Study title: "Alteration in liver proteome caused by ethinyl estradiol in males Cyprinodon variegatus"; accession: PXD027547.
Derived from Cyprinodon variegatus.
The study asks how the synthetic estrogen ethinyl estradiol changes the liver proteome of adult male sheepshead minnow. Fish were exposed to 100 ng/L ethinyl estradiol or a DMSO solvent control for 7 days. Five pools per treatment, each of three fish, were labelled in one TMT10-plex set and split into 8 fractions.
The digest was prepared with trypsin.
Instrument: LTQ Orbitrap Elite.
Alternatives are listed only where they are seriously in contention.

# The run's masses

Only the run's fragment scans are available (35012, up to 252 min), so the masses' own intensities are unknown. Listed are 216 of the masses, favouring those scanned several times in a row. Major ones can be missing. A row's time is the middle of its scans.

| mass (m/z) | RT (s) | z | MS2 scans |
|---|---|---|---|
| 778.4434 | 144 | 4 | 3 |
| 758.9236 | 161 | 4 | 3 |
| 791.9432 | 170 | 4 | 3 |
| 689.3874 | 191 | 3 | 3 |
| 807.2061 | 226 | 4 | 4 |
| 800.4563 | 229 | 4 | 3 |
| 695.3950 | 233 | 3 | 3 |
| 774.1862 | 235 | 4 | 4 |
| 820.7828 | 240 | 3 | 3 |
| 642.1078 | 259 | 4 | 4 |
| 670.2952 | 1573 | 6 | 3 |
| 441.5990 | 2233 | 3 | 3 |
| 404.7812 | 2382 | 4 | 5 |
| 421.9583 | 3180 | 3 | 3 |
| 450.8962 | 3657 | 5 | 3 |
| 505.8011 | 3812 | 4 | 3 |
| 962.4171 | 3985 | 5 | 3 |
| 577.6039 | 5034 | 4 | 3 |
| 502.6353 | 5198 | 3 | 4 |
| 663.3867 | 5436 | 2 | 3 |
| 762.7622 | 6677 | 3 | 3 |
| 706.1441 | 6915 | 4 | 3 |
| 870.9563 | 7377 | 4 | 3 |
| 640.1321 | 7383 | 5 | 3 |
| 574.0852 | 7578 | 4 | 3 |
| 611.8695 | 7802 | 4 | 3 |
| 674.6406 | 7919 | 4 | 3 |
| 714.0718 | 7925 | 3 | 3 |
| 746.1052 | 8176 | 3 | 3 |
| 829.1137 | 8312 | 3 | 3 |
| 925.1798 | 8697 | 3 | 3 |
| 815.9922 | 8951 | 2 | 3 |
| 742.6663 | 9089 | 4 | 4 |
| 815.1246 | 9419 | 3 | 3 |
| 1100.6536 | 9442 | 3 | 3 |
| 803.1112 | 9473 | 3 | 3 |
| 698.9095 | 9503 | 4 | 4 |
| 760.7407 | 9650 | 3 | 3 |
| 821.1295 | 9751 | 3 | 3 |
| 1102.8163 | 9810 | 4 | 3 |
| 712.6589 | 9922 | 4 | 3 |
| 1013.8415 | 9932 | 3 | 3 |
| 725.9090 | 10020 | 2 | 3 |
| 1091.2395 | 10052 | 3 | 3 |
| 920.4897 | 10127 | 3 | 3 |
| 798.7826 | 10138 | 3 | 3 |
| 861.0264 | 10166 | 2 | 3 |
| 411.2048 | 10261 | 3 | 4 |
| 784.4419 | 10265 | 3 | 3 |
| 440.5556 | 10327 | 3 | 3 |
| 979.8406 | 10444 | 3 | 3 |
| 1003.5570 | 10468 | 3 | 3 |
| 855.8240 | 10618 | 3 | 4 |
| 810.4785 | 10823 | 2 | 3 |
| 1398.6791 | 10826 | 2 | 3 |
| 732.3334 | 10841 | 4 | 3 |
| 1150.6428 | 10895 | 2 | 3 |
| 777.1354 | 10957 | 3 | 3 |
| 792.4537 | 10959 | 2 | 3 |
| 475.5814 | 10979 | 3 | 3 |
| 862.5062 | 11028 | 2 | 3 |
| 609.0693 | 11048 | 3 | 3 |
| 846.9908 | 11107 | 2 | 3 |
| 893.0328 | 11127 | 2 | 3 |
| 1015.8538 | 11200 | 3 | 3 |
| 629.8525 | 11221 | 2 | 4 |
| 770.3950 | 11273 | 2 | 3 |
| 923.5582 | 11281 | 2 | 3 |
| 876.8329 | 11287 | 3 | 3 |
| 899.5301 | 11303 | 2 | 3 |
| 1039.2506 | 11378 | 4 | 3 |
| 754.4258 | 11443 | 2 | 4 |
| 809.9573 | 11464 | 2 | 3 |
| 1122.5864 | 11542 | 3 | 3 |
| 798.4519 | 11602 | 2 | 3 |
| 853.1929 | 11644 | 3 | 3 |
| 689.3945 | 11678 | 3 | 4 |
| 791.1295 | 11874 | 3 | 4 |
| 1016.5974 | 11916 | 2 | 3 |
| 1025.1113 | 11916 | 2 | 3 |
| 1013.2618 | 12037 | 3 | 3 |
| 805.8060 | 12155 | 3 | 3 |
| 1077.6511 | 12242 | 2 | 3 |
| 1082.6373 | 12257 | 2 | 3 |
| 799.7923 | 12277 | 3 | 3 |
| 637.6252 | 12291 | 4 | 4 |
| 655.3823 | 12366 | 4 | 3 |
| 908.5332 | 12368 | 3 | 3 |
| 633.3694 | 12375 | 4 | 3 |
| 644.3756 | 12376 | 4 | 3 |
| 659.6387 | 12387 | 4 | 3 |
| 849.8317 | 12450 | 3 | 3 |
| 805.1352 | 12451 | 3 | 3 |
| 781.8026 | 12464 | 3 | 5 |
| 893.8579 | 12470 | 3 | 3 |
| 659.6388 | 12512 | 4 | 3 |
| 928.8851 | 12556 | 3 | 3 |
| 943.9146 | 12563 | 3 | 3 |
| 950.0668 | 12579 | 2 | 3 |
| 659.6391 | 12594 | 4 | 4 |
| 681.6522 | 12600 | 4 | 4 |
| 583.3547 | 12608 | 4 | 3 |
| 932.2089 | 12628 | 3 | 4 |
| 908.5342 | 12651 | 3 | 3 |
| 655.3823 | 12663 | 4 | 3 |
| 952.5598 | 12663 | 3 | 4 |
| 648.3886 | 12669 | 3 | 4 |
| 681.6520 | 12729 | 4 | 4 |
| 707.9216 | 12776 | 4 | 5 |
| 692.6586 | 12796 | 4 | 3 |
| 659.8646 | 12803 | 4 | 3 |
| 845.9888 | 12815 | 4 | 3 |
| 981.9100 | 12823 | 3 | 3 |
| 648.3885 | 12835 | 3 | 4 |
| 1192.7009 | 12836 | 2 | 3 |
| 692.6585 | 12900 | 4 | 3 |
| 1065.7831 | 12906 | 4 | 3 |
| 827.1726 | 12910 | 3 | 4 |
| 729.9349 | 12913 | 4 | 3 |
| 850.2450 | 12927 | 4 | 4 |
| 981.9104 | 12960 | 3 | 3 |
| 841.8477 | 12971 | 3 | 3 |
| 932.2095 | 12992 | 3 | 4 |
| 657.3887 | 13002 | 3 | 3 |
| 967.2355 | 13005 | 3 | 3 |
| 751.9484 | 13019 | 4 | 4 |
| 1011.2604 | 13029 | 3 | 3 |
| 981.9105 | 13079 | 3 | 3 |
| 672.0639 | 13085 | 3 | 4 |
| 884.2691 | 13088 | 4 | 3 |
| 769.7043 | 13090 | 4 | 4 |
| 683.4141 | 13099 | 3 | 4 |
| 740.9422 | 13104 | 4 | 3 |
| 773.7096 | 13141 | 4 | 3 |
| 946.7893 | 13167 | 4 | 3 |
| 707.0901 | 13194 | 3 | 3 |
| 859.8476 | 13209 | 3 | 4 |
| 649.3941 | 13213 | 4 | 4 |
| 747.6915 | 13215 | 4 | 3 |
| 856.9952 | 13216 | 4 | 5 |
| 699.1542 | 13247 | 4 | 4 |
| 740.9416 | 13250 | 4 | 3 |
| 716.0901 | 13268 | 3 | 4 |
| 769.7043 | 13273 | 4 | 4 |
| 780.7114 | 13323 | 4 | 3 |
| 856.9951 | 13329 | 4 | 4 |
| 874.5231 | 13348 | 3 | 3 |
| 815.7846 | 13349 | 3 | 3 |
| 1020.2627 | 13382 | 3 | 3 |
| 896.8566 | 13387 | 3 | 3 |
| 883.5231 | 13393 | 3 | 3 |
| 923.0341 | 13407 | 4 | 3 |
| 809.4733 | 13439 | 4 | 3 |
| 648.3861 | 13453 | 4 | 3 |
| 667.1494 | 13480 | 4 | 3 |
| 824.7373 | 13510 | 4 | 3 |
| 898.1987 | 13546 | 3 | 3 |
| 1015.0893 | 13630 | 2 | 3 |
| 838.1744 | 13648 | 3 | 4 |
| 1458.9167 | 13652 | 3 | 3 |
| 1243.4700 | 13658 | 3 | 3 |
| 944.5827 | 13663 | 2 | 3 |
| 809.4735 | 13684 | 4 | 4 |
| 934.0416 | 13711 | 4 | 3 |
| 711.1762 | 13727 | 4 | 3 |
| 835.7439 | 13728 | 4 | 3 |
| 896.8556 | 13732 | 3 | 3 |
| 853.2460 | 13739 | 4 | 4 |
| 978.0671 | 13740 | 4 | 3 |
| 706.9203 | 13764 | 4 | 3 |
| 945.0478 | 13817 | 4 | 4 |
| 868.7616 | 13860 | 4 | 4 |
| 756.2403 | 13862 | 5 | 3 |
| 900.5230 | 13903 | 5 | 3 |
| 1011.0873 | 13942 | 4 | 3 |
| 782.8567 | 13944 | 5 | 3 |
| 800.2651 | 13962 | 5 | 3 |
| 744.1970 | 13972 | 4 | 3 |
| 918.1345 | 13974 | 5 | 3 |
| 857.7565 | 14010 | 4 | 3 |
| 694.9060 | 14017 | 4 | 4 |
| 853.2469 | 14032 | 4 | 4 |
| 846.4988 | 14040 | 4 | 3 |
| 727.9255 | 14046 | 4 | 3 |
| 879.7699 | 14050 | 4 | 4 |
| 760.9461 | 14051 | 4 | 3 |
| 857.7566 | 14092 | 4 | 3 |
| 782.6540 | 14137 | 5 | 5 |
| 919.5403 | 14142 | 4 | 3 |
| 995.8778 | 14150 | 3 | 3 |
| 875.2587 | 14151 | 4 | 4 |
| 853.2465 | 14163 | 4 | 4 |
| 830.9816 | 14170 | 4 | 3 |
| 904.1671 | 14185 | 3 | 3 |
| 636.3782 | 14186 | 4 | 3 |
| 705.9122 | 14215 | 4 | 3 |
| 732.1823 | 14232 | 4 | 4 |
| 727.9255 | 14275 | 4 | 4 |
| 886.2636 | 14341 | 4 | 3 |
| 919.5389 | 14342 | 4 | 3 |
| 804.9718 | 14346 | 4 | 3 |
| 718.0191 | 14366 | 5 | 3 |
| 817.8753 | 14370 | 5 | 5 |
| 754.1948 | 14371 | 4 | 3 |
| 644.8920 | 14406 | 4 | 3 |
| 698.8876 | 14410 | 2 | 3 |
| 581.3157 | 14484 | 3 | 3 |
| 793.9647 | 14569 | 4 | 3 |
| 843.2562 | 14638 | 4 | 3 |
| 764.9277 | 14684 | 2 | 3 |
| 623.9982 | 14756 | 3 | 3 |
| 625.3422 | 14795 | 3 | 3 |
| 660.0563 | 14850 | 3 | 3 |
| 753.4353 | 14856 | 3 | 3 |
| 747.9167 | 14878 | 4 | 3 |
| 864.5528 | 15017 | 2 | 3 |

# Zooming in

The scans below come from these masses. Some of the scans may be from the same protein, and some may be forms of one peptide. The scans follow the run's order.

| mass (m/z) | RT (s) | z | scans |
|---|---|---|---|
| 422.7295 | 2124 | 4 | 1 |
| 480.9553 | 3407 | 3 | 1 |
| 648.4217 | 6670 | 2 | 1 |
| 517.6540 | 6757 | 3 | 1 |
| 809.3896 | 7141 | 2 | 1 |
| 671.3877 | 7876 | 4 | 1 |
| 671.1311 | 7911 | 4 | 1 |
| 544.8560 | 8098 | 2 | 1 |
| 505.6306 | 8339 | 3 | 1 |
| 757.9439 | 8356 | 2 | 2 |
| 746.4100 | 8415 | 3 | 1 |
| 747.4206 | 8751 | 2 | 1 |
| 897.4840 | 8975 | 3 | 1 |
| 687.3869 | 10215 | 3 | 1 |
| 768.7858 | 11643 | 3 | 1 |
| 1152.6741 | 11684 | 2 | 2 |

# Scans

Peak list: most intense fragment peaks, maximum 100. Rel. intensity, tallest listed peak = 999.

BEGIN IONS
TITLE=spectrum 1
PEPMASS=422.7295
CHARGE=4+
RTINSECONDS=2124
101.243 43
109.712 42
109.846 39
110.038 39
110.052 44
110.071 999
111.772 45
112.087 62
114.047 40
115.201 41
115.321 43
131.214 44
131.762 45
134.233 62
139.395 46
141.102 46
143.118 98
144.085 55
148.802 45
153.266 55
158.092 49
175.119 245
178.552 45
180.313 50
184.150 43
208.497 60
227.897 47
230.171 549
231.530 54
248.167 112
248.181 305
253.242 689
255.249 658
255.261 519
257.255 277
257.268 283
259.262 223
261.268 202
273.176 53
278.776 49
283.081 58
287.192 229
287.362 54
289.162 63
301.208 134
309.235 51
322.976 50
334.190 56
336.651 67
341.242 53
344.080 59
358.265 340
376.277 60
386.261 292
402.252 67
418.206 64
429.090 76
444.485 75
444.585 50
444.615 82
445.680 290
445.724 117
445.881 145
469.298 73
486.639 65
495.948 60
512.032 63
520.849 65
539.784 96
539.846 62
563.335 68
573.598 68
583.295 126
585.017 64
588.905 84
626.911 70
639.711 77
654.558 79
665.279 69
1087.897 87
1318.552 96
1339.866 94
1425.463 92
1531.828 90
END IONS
Peak assignments: 175.119 y(1) +R, 289.162 y(2) +N, 418.206 y(3) +E, 539.784 y(7)++, 583.295 y(8)++ +S, 287.192 b(1) +[TMT6plex]-G, 386.261 b(2) +V, 334.190 b(5)++ +HSG, 158.092 y(1)-NH3, 358.265 a(2), 110.071 Imm-H, 112.087 Imm-R-NH3, 230.171 intact tag
Leading candidate: [TMT6plex]-GVHSGK[TMT6plex]MDENR (confidence 99%)
Source protein: Dihydropyrimidinase (A0A3Q2CQB2)

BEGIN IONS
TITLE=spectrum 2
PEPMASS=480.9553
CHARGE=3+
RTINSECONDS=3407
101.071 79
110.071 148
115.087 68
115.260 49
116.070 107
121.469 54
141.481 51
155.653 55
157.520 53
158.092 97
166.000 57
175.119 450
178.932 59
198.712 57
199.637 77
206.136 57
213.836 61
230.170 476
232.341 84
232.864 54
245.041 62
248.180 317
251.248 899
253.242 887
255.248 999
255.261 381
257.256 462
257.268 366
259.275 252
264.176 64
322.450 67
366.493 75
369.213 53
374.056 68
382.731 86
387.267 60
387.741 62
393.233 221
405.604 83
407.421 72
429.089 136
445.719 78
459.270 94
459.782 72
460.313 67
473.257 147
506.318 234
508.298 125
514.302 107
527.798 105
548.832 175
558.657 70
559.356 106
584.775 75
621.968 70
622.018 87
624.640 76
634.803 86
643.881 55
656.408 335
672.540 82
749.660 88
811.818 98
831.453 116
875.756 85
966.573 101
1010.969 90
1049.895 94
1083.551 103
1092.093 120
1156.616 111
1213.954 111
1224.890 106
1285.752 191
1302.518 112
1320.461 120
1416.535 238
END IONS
Peak assignments: 175.119 y(1) +R, 387.267 y(3) +VI, 559.356 y(5) +TA, 656.408 y(6) +P, 548.832 y(10)++, 473.257 b(2) +[TMT6plex]-DQ, 393.233 b(5)++ +VGR, 527.798 b(8)++ +PTA, 158.092 y(1)-NH3, 101.071 Imm-Q, 230.170 intact tag
Leading candidate: [TMT6plex]-DQVGRPTAVIR (confidence 90%)
Source protein: Dihydropyrimidinase (A0A3Q2CQB2)

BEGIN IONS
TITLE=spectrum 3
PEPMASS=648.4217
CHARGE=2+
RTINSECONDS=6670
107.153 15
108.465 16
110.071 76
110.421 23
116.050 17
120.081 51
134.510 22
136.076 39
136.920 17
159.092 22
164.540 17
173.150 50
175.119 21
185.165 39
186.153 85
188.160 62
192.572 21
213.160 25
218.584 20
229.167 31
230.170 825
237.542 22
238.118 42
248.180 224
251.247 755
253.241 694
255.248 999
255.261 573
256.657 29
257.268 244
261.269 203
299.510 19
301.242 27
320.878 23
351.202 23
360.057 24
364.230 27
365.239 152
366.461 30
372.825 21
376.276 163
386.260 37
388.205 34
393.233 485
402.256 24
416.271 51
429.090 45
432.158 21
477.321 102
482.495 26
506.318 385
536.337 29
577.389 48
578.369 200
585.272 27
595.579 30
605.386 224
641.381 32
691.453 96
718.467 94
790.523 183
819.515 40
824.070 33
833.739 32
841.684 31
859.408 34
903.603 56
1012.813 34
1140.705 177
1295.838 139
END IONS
Peak assignments: 376.276 y(1) +K[TMT6plex], 477.321 y(2) +T, 578.369 y(3) +T, 691.453 y(4) +L, 790.523 y(5) +V, 903.603 y(6) +I, 393.233 b(1) +[TMT6plex]-Y, 506.318 b(2) +I, 605.386 b(3) +V, 718.467 b(4) +L, 819.515 b(5) +T, 365.239 a(1), 577.389 a(3), 1295.838 p, 136.076 Imm-Y, 230.170 intact tag
Leading candidate: [TMT6plex]-YIVLTTK[TMT6plex] (confidence 99%)
Source protein: alpha-L-fucosidase (A0A3Q2CRW9)

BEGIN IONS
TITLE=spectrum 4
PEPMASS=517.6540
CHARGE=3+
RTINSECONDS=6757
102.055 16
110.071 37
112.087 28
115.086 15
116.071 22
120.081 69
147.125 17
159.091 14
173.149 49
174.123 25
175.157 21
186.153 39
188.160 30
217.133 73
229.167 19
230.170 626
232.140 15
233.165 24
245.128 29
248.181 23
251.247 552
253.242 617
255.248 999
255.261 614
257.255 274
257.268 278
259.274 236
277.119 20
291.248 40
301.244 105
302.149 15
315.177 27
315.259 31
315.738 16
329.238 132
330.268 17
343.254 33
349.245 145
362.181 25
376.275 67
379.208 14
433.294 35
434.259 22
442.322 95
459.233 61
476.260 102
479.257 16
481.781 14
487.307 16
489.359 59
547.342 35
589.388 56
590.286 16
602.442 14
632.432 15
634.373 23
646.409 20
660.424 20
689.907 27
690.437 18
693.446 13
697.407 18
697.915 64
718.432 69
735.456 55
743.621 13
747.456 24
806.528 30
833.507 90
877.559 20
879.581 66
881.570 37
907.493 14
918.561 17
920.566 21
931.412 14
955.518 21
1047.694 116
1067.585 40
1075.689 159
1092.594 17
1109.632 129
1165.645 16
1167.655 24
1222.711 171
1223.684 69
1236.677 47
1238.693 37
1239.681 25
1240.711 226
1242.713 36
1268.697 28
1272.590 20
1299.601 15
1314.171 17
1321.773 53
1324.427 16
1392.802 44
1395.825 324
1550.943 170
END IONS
Peak assignments: 232.140 y(2) +GR, 379.208 y(3) +F, 476.260 y(4) +P, 481.781 y(6)++ +EK[TMT6plex], 1109.632 y(7) +F, 1222.711 y(8) +I, 329.238 b(1) +[TMT6plex]-V, 442.322 b(2) +I, 589.388 b(3) +F, 718.432 b(4) +E, 1075.689 b(5) +K[TMT6plex], 362.181 y(3)-NH3, 459.233 y(4)-NH3, 1092.594 y(7)-NH3, 301.244 a(1), 690.437 a(4), 1047.694 a(5), 1550.943 p, 102.055 Imm-E, 112.087 Imm-R-NH3, 120.081 Imm-F, 230.170 intact tag
Leading candidate: [TMT6plex]-VIFEK[TMT6plex]PFGR (confidence 99%)
Source protein: Glucose-6-phosphate 1-dehydrogenase (A0A3Q2GRN3)

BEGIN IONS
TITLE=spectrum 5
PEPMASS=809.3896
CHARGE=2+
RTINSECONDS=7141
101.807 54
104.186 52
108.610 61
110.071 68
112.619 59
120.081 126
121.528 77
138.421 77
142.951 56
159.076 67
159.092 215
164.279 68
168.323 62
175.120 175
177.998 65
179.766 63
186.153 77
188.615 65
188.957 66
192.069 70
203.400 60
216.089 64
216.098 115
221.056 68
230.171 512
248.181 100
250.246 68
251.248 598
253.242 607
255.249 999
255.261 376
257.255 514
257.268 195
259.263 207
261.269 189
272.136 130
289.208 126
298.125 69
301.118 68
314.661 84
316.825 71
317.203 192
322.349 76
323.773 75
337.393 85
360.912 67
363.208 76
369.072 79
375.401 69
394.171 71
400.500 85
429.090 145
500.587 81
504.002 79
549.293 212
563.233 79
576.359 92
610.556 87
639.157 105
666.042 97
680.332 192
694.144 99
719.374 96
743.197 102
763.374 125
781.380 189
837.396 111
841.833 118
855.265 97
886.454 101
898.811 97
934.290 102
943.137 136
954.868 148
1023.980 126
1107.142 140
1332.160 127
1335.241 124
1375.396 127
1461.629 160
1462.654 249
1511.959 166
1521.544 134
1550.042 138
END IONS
Peak assignments: 175.120 y(1) +R, 837.396 y(6), 317.203 b(1) +[TMT6plex]-S, 549.293 b(3) +MT, 680.332 b(4) +M, 781.380 b(5) +T, 272.136 y(2)-NH3, 763.374 b(5)-H2O, 289.208 a(1), 120.081 Imm-F, 159.092 Imm-W, 230.171 intact tag
Leading candidate: [TMT6plex]-SMTMTWSQFNR (confidence 70%)
Source protein: Signal transducer and activator of transcription (A0A3Q2EKZ4), if the peptide is right

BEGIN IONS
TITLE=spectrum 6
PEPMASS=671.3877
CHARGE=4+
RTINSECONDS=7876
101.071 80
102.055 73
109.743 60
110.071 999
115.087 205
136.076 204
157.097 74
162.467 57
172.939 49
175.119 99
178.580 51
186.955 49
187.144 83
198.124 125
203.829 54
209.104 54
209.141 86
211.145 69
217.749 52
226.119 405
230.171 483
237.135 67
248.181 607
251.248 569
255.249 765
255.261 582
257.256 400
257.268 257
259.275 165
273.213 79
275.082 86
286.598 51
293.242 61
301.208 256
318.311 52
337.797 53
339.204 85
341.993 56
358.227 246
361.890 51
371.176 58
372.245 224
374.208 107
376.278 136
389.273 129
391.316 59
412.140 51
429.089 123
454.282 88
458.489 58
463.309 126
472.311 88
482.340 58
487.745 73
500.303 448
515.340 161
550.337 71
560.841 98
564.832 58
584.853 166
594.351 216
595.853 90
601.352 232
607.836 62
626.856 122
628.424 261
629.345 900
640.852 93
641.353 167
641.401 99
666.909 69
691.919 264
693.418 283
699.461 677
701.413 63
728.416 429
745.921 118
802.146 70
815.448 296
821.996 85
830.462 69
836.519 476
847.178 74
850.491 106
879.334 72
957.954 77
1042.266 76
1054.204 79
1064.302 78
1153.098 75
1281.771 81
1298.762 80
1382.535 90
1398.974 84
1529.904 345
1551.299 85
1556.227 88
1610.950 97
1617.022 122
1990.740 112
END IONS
Peak assignments: 376.278 y(1) +K[TMT6plex], 463.309 y(2) +S, 594.351 y(3) +M, 693.418 y(4) +V, 701.413 y(10)++, 301.208 b(1) +[TMT6plex]-A, 515.340 b(3) +IT, 628.424 b(4) +I, 699.461 b(5) +A, 836.519 b(6) +H, 454.282 b(7)++ +A, 560.841 b(9)++ +VN, 640.852 b(10)++ +C[Carbamidomethyl], 745.921 b(12)++ +PL, 273.213 a(1), 371.176 int. C[Carbamidomethyl]PL, 374.208 int. PLY, 110.071 Imm-H, 136.076 Imm-Y, 230.171 intact tag, 641.353 b(10)++ isotope
Leading candidate: [TMT6plex]-AITIAHAVNC[Carbamidomethyl]PLYVVHVMSK[TMT6plex] picked at isotope +1 (confidence 90%)
Source protein: Dihydropyrimidinase (A0A3Q2CQB2)

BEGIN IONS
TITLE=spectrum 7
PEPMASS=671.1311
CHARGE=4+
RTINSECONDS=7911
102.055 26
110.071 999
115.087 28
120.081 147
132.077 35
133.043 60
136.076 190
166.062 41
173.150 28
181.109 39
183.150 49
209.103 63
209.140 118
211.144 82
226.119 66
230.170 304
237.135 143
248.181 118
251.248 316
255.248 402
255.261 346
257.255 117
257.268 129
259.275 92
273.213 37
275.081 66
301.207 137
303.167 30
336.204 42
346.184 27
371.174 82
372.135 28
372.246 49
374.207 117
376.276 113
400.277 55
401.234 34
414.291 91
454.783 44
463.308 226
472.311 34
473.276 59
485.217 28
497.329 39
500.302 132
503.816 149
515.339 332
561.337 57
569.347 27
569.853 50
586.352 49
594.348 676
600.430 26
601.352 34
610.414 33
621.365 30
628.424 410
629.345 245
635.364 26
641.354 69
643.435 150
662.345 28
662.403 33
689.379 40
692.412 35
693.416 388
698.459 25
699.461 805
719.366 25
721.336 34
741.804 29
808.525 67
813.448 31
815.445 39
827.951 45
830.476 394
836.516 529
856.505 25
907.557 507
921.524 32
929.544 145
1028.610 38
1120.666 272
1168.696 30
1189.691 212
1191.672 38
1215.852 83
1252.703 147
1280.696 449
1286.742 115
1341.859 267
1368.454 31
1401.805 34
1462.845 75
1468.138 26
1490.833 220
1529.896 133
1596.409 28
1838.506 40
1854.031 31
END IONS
Peak assignments: 376.276 y(1) +K[TMT6plex], 463.308 y(2) +S, 594.348 y(3) +M, 693.416 y(4) +V, 830.476 y(5) +H, 929.544 y(6) +V, 1028.610 y(7) +V, 1191.672 y(8) +Y, 1401.805 y(10) +PL, 301.207 b(1) +[TMT6plex]-A, 414.291 b(2) +I, 515.339 b(3) +T, 628.424 b(4) +I, 699.461 b(5) +A, 836.516 b(6) +H, 907.557 b(7) +A, 503.816 b(8)++ +V, 1120.666 b(9) +N, 1280.696 b(10) +C[Carbamidomethyl], 689.379 b(11)++ +P, 1490.833 b(12) +L, 813.448 y(5)-NH3, 1286.742 y(9)-H2O, 497.329 b(3)-H2O, 610.414 b(4)-H2O, 273.213 a(1), 600.430 a(4), 808.525 a(6), 1252.703 a(10), 1462.845 a(12), 181.109 int. AH-CO, 183.150 int. PL-CO, 209.103 int. AH, 209.140 int. VH-CO, 211.144 int. PL, 237.135 int. VH, 275.081 int. NC[Carbamidomethyl], 336.204 int. VVH, 371.174 int. C[Carbamidomethyl]PL, 372.135 int. NC[Carbamidomethyl]P, 374.207 int. PLY, 473.276 int. PLYV, 485.217 int. NC[Carbamidomethyl]PL, 110.071 Imm-H, 133.043 Imm-C(cam), 136.076 Imm-Y, 230.170 intact tag
Leading candidate: [TMT6plex]-AITIAHAVNC[Carbamidomethyl]PLYVVHVMSK[TMT6plex] (confidence 99%)
Source protein: Dihydropyrimidinase (A0A3Q2CQB2)

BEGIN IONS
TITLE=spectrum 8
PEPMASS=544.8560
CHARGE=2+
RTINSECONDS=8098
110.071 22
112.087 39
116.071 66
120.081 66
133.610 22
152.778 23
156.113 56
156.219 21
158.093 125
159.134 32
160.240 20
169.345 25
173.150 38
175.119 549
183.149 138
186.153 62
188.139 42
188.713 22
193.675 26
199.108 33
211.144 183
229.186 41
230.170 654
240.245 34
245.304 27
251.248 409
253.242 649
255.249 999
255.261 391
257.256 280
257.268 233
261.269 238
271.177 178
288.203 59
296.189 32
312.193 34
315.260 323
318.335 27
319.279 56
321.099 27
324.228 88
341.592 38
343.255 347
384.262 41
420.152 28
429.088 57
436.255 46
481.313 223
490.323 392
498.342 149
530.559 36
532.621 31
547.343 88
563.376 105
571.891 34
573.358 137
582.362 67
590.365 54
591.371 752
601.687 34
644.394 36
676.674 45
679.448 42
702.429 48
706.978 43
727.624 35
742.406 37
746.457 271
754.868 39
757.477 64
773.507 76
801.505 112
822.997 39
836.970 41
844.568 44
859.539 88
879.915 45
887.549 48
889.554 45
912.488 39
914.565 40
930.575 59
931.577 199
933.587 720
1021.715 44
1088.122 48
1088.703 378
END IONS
Peak assignments: 175.119 y(1) +R, 288.203 y(2) +L, 498.342 y(4) +PL, 746.457 y(6) +FT, 343.255 b(1) +[TMT6plex]-I, 490.323 b(2) +F, 591.371 b(3) +T, 801.505 b(5) +PL, 158.093 y(1)-NH3, 271.177 y(2)-NH3, 384.262 y(3)-NH3, 481.313 y(4)-NH3, 582.362 y(5)-NH3, 573.358 b(3)-H2O, 315.260 a(1), 563.376 a(3), 773.507 a(5), 1088.703 p, 312.193 int. TPL, 324.228 int. PLL, 112.087 Imm-R-NH3, 120.081 Imm-F, 230.170 intact tag
Leading candidate: [TMT6plex]-IFTPLLR (confidence 45%)
Source protein: Glucose-6-phosphate 1-dehydrogenase (A0A3Q2GRN3), if the peptide is right

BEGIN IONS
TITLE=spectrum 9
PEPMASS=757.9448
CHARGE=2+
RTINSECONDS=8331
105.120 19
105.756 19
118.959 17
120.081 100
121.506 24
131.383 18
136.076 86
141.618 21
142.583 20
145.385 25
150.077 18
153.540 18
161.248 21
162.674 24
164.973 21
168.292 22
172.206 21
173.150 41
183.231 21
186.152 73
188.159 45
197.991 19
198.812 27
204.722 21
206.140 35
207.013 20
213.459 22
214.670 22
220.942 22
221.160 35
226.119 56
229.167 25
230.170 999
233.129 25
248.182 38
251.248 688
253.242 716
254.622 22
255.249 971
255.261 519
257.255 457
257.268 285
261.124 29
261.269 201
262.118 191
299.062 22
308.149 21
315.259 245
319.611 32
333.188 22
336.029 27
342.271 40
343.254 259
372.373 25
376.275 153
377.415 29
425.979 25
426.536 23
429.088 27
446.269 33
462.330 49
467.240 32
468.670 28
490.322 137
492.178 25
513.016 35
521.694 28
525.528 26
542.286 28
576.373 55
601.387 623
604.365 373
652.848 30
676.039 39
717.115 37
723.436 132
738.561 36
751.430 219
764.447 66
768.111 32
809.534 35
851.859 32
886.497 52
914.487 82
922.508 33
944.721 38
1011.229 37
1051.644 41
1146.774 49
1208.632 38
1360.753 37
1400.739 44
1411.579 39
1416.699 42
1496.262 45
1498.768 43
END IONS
Peak assignments: 376.275 y(1) +K[TMT6plex], 601.387 y(3) +PQ, 764.447 y(4) +Y, 343.254 b(1) +[TMT6plex]-I, 490.322 b(2) +F, 604.365 b(3) +N, 751.430 b(4) +F, 315.259 a(1), 462.330 a(2), 576.373 a(3), 723.436 a(4), 120.081 Imm-F, 136.076 Imm-Y, 230.170 intact tag
Leading candidate: [TMT6plex]-IFNFYPQK[TMT6plex] (confidence 98%)
Source protein: Dihydropyrimidinase (A0A3Q2CQB2)

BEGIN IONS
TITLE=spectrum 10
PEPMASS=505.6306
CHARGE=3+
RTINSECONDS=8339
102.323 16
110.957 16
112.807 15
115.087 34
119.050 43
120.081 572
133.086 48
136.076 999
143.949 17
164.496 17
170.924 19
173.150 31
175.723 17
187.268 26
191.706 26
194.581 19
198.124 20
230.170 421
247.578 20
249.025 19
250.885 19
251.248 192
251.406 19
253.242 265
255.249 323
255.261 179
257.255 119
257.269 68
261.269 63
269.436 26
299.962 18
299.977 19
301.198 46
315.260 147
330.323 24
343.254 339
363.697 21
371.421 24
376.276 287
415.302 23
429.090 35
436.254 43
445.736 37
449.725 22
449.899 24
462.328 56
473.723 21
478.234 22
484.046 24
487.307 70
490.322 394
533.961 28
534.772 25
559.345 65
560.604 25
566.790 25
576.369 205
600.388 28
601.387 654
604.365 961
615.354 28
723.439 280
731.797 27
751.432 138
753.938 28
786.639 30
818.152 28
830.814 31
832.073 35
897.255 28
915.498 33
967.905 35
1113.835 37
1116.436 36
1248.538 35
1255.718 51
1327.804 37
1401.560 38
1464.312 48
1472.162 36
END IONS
Same neutral mass as scan 9, at another charge and at about the same time. The peaks in common include scan 9's b(1), b(2), b(3), b(4), y(1) and y(3).
Peak assignments: 376.276 y(1) +K[TMT6plex], 601.387 y(3) +PQ, 301.198 y(3)++, 343.254 b(1) +[TMT6plex]-I, 490.322 b(2) +F, 604.365 b(3) +N, 751.432 b(4) +F, 487.307 y(2)-NH3, 315.260 a(1), 462.328 a(2), 576.369 a(3), 723.439 a(4), 120.081 Imm-F, 136.076 Imm-Y, 230.170 intact tag
Leading candidate: [TMT6plex]-IFNFYPQK[TMT6plex] (confidence 95%)
Source protein: Dihydropyrimidinase (A0A3Q2CQB2)

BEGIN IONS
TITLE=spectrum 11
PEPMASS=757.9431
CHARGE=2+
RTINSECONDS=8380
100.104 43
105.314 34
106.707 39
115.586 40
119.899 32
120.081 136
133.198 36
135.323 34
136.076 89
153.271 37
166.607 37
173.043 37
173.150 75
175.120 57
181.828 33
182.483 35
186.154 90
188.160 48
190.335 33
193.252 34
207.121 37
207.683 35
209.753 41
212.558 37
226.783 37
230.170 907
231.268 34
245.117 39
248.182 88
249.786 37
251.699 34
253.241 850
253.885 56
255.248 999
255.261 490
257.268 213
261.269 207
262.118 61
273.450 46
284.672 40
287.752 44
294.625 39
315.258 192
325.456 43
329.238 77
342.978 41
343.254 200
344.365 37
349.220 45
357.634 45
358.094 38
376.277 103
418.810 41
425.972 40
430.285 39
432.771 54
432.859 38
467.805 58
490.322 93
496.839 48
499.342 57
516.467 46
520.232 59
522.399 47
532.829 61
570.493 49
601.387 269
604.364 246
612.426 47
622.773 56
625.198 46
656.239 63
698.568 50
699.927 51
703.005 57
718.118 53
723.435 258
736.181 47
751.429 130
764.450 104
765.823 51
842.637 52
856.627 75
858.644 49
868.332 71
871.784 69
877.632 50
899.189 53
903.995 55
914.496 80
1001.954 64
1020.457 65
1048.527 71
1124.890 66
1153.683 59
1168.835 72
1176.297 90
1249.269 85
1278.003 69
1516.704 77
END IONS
Same neutral mass as scan 10, in a different charge state. The peaks in common include that scan's b(1), b(2), b(3), b(4), y(1) and y(3).
Peak assignments: 376.277 y(1) +K[TMT6plex], 601.387 y(3) +PQ, 764.450 y(4) +Y, 343.254 b(1) +[TMT6plex]-I, 490.322 b(2) +F, 604.364 b(3) +N, 751.429 b(4) +F, 914.496 b(5) +Y, 315.258 a(1), 723.435 a(4), 120.081 Imm-F, 136.076 Imm-Y, 230.170 intact tag
Leading candidate: [TMT6plex]-IFNFYPQK[TMT6plex] (confidence 98%)
Source protein: Dihydropyrimidinase (A0A3Q2CQB2)

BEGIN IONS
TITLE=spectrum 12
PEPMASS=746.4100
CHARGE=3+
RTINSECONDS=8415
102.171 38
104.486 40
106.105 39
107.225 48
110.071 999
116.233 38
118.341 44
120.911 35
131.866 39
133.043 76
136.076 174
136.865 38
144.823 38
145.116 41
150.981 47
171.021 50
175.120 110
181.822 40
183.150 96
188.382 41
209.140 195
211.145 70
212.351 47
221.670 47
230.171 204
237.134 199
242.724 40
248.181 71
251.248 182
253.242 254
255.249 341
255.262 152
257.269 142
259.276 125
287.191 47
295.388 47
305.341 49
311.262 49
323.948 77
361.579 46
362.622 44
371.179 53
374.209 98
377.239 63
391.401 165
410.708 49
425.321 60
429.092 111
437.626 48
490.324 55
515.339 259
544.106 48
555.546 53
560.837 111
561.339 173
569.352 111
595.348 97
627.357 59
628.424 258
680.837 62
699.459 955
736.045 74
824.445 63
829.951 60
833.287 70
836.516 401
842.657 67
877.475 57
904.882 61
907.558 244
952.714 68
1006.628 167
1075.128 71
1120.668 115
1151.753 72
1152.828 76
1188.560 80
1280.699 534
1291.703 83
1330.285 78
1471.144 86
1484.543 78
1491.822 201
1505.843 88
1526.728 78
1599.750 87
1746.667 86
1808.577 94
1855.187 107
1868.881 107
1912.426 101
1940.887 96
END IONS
Against scan 7, the neutral mass is about 444.29 Da lighter. Recurring here: scan 7's b(3), b(4), b(5), b(6), b(7), b(9) and b(10).
Peak assignments: 515.339 b(3) +[TMT6plex]-AIT, 628.424 b(4) +I, 699.459 b(5) +A, 836.516 b(6) +H, 907.558 b(7) +A, 1006.628 b(8) +V, 1120.668 b(9) +N, 560.837 b(9)++, 1280.699 b(10) +C[Carbamidomethyl], 374.209 int. PLY, 110.071 Imm-H, 133.043 Imm-C(cam), 136.076 Imm-Y, 230.171 intact tag
Leading candidate: [TMT6plex]-AITIAHAVNC[Carbamidomethyl]PLYVVHVM (confidence 65%)
Source protein: Dihydropyrimidinase (A0A3Q2CQB2), if the peptide is right

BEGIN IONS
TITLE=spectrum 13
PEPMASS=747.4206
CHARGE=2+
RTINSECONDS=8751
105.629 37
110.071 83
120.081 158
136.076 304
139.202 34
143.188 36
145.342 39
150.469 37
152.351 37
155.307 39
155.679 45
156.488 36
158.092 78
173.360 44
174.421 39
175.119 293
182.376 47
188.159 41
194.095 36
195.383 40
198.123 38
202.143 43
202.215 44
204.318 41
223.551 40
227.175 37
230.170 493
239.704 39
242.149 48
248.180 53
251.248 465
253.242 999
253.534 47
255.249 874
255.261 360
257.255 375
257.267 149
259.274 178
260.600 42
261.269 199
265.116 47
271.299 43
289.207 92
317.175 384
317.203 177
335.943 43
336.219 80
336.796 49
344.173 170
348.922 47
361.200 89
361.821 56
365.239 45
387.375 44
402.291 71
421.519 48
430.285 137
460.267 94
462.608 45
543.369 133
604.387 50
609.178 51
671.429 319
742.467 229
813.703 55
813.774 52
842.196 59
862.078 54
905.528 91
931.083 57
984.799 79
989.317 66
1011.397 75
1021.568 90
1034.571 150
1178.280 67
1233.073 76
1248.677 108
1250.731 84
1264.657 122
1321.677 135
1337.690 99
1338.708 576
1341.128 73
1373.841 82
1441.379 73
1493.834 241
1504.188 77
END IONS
Peak assignments: 175.119 y(1) +R, 361.200 y(2) +W, 460.267 y(3) +V, 317.203 b(1) +[TMT6plex]-S, 430.285 b(2) +L, 543.369 b(3) +L, 671.429 b(4) +Q, 742.467 b(5) +A, 905.528 b(6) +Y, 1034.571 b(7) +E, 158.092 y(1)-NH3, 344.173 y(2)-NH3, 289.207 a(1), 402.291 a(2), 1493.834 p, 136.076 Imm-Y, 230.170 intact tag
Leading candidate: [TMT6plex]-SLLQAYEVWR (confidence 99%)
Source protein: Dihydropyrimidinase (A0A3Q2CQB2)

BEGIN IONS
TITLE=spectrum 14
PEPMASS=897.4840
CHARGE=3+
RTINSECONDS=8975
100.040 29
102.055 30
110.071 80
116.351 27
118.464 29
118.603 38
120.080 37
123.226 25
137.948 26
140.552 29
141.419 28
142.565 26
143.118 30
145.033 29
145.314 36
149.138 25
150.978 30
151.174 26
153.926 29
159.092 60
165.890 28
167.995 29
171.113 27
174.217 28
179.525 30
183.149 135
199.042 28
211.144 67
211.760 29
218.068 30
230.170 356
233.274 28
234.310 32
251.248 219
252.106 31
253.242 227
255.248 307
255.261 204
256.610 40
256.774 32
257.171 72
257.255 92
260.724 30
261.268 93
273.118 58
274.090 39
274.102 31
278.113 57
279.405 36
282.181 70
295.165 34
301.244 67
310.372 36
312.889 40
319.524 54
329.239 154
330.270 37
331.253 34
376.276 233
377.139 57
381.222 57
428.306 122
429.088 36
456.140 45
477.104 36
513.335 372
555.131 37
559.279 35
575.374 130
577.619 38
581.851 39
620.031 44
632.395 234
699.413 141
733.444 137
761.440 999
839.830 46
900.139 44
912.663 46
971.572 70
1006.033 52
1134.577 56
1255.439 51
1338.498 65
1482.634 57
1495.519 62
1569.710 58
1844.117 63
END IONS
Peak assignments: 376.276 y(1) +K[TMT6plex], 513.335 y(2) +H, 257.171 y(2)++, 699.413 y(3) +W, 1134.577 y(7), 329.239 b(1) +[TMT6plex]-V, 428.306 b(2) +V, 575.374 b(3) +F, 632.395 b(4) +G, 761.440 b(5) +E, 971.572 b(7) +PI, 559.279 y(7)-NH3++, 301.244 a(1), 733.444 a(5), 143.118 int. GL-CO, 171.113 int. GL, 183.149 int. PI-CO, 211.144 int. PI, 273.118 int. GTN, 274.102 int. GTD, 278.113 int. NY, 282.181 int. PIA, 102.055 Imm-E, 110.071 Imm-H, 120.080 Imm-F, 159.092 Imm-W, 230.170 intact tag
Leading candidate: [TMT6plex]-VVFGEPIAAGLGTDGTNYWHK[TMT6plex] (confidence 99%)
Source protein: Dihydropyrimidinase (A0A3Q2CQB2)

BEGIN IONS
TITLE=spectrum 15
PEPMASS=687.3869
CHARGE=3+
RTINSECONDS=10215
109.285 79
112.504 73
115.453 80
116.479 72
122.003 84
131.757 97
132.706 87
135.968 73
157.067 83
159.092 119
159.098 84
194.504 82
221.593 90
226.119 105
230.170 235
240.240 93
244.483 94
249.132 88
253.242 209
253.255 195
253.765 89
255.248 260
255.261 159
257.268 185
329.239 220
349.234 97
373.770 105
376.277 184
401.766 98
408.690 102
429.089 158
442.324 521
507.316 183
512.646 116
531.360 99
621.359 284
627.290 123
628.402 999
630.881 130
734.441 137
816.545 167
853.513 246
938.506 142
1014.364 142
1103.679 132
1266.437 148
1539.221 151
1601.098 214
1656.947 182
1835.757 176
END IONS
Peak assignments: 376.277 y(1) +K[TMT6plex], 507.316 y(2) +M, 621.359 y(3) +N, 734.441 y(4) +I, 329.239 b(1) +[TMT6plex]-V, 442.324 b(2) +L, 628.402 b(3) +W, 853.513 b(5) +PQ, 159.092 Imm-W, 230.170 intact tag
Leading candidate: [TMT6plex]-VLWPQLC[Carbamidomethyl]EAINMK[TMT6plex] (confidence 99%)
Source protein: Signal transducer and activator of transcription (A0A3Q2EKZ4)

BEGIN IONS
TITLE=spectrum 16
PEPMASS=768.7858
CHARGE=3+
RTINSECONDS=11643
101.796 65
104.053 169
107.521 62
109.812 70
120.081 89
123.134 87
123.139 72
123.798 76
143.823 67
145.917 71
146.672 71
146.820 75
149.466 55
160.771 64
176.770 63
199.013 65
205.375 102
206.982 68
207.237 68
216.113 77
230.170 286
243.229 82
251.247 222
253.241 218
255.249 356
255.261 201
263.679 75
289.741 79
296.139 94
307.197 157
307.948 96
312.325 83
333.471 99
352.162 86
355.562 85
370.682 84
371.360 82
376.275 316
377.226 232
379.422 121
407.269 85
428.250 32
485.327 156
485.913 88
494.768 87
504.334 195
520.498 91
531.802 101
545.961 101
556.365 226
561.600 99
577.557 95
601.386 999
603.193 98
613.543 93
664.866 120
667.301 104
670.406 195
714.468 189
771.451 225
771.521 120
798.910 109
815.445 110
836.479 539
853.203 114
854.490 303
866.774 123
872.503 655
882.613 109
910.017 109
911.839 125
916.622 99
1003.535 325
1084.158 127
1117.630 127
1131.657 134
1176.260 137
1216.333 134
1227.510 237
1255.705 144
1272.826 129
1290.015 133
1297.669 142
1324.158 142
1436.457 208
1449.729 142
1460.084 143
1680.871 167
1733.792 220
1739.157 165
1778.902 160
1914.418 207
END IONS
Peak assignments: 376.275 y(1) +K[TMT6plex], 504.334 y(2) +Q, 601.386 y(3) +P, 714.468 y(4) +I, 407.269 y(5)++ +V, 485.327 b(3) +[TMT6plex]-AAL, 556.365 b(4) +A, 670.406 b(6) +GG, 771.451 b(7) +T, 872.503 b(8) +T, 1003.535 b(9) +M, 854.490 b(8)-H2O, 104.053 Imm-M, 120.081 Imm-F, 230.170 intact tag
Leading candidate: [TMT6plex]-AALAGGTTMILDFVIPQK[TMT6plex] (confidence 99%)
Source protein: Dihydropyrimidinase (A0A3Q2CQB2)

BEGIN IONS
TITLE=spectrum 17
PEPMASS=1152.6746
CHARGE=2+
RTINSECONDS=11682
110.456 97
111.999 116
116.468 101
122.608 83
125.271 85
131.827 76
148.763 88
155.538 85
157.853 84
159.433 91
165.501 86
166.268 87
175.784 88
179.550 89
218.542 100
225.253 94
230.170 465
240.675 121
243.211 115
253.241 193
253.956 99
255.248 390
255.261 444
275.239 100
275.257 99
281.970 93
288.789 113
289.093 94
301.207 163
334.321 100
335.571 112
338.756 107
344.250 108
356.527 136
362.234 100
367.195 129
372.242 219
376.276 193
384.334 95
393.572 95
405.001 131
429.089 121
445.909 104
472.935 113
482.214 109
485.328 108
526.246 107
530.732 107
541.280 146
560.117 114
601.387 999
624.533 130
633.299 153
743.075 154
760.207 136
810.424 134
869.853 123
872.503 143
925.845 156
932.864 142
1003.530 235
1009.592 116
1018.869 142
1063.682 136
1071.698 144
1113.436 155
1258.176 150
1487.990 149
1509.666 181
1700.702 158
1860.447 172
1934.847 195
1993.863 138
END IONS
Same neutral mass as scan 16, in a different charge state. The peaks in common include scan 16's b(3), b(8), y(1) and y(3).
Peak assignments: 376.276 y(1) +K[TMT6plex], 601.387 y(3) +PQ, 301.207 b(1) +[TMT6plex]-A, 372.242 b(2) +A, 485.328 b(3) +L, 872.503 b(8), 344.250 a(2), 230.170 intact tag
Leading candidate: [TMT6plex]-AALAGGTTMILDFVIPQK[TMT6plex] (confidence 90%)
Source protein: Dihydropyrimidinase (A0A3Q2CQB2)

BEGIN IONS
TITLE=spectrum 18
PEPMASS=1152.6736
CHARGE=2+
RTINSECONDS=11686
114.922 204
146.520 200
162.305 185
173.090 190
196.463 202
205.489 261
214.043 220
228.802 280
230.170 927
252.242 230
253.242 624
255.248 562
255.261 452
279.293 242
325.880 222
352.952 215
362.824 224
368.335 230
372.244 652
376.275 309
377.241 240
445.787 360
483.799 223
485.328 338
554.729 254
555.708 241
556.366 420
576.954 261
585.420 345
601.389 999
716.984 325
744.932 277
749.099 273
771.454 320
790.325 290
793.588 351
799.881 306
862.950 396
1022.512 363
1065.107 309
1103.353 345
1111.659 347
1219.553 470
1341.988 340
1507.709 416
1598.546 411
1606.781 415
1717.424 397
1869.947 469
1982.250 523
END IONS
The same precursor as scan 17 and at about the same time. Shared peaks include scan 17's b(2), b(3), y(1) and y(3).
Peak assignments: 376.275 y(1) +K[TMT6plex], 601.389 y(3) +PQ, 372.244 b(2) +[TMT6plex]-AA, 485.328 b(3) +L, 556.366 b(4) +A, 771.454 b(7) +GGT, 230.170 intact tag
Leading candidate: [TMT6plex]-AALAGGTTMILDFVIPQK[TMT6plex] (confidence 90%)
Source protein: Dihydropyrimidinase (A0A3Q2CQB2)

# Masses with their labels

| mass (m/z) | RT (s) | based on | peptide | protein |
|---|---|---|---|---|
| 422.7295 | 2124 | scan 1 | [TMT6plex]-GVHSGK[TMT6plex]MDENR | Dihydropyrimidinase (A0A3Q2CQB2) |
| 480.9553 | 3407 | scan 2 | [TMT6plex]-DQVGRPTAVIR | Dihydropyrimidinase (A0A3Q2CQB2) |
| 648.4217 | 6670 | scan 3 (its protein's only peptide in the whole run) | [TMT6plex]-YIVLTTK[TMT6plex] | alpha-L-fucosidase (A0A3Q2CRW9) (rests on one peptide) |
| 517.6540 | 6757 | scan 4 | [TMT6plex]-VIFEK[TMT6plex]PFGR | Glucose-6-phosphate 1-dehydrogenase (A0A3Q2GRN3) |
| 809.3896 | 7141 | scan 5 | [TMT6plex]-SMTMTWSQFNR (uncertain) | Signal transducer and activator of transcription (A0A3Q2EKZ4), if the peptide is right |
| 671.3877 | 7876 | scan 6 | [TMT6plex]-AITIAHAVNC[Carbamidomethyl]PLYVVHVMSK[TMT6plex] picked at isotope +1 | Dihydropyrimidinase (A0A3Q2CQB2) |
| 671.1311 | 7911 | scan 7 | [TMT6plex]-AITIAHAVNC[Carbamidomethyl]PLYVVHVMSK[TMT6plex] | Dihydropyrimidinase (A0A3Q2CQB2) |
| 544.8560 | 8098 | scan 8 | [TMT6plex]-IFTPLLR (only a guess) | Glucose-6-phosphate 1-dehydrogenase (A0A3Q2GRN3), if the peptide is right |
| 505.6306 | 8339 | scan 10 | [TMT6plex]-IFNFYPQK[TMT6plex] | Dihydropyrimidinase (A0A3Q2CQB2) |
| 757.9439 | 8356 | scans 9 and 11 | [TMT6plex]-IFNFYPQK[TMT6plex] | Dihydropyrimidinase (A0A3Q2CQB2) |
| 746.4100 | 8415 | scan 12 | [TMT6plex]-AITIAHAVNC[Carbamidomethyl]PLYVVHVM (uncertain) | Dihydropyrimidinase (A0A3Q2CQB2), if the peptide is right |
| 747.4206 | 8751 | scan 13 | [TMT6plex]-SLLQAYEVWR | Dihydropyrimidinase (A0A3Q2CQB2) |
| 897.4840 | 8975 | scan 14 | [TMT6plex]-VVFGEPIAAGLGTDGTNYWHK[TMT6plex] | Dihydropyrimidinase (A0A3Q2CQB2) |
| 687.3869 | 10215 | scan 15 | [TMT6plex]-VLWPQLC[Carbamidomethyl]EAINMK[TMT6plex] | Signal transducer and activator of transcription (A0A3Q2EKZ4) |
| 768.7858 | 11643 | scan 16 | [TMT6plex]-AALAGGTTMILDFVIPQK[TMT6plex] | Dihydropyrimidinase (A0A3Q2CQB2) |
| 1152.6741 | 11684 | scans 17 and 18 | [TMT6plex]-AALAGGTTMILDFVIPQK[TMT6plex] | Dihydropyrimidinase (A0A3Q2CQB2) |

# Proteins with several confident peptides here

- Scans 1, 2, 6, 7, 9, 10, 11, 13, 14, 16, 17 and 18: 7 peptides of Dihydropyrimidinase (A0A3Q2CQB2). These scans cover residues 85-102, 105-114, 229-248, 263-283, 359-369, 381-388 and 476-486 of its 496 residues. Scan 12 may belong here too.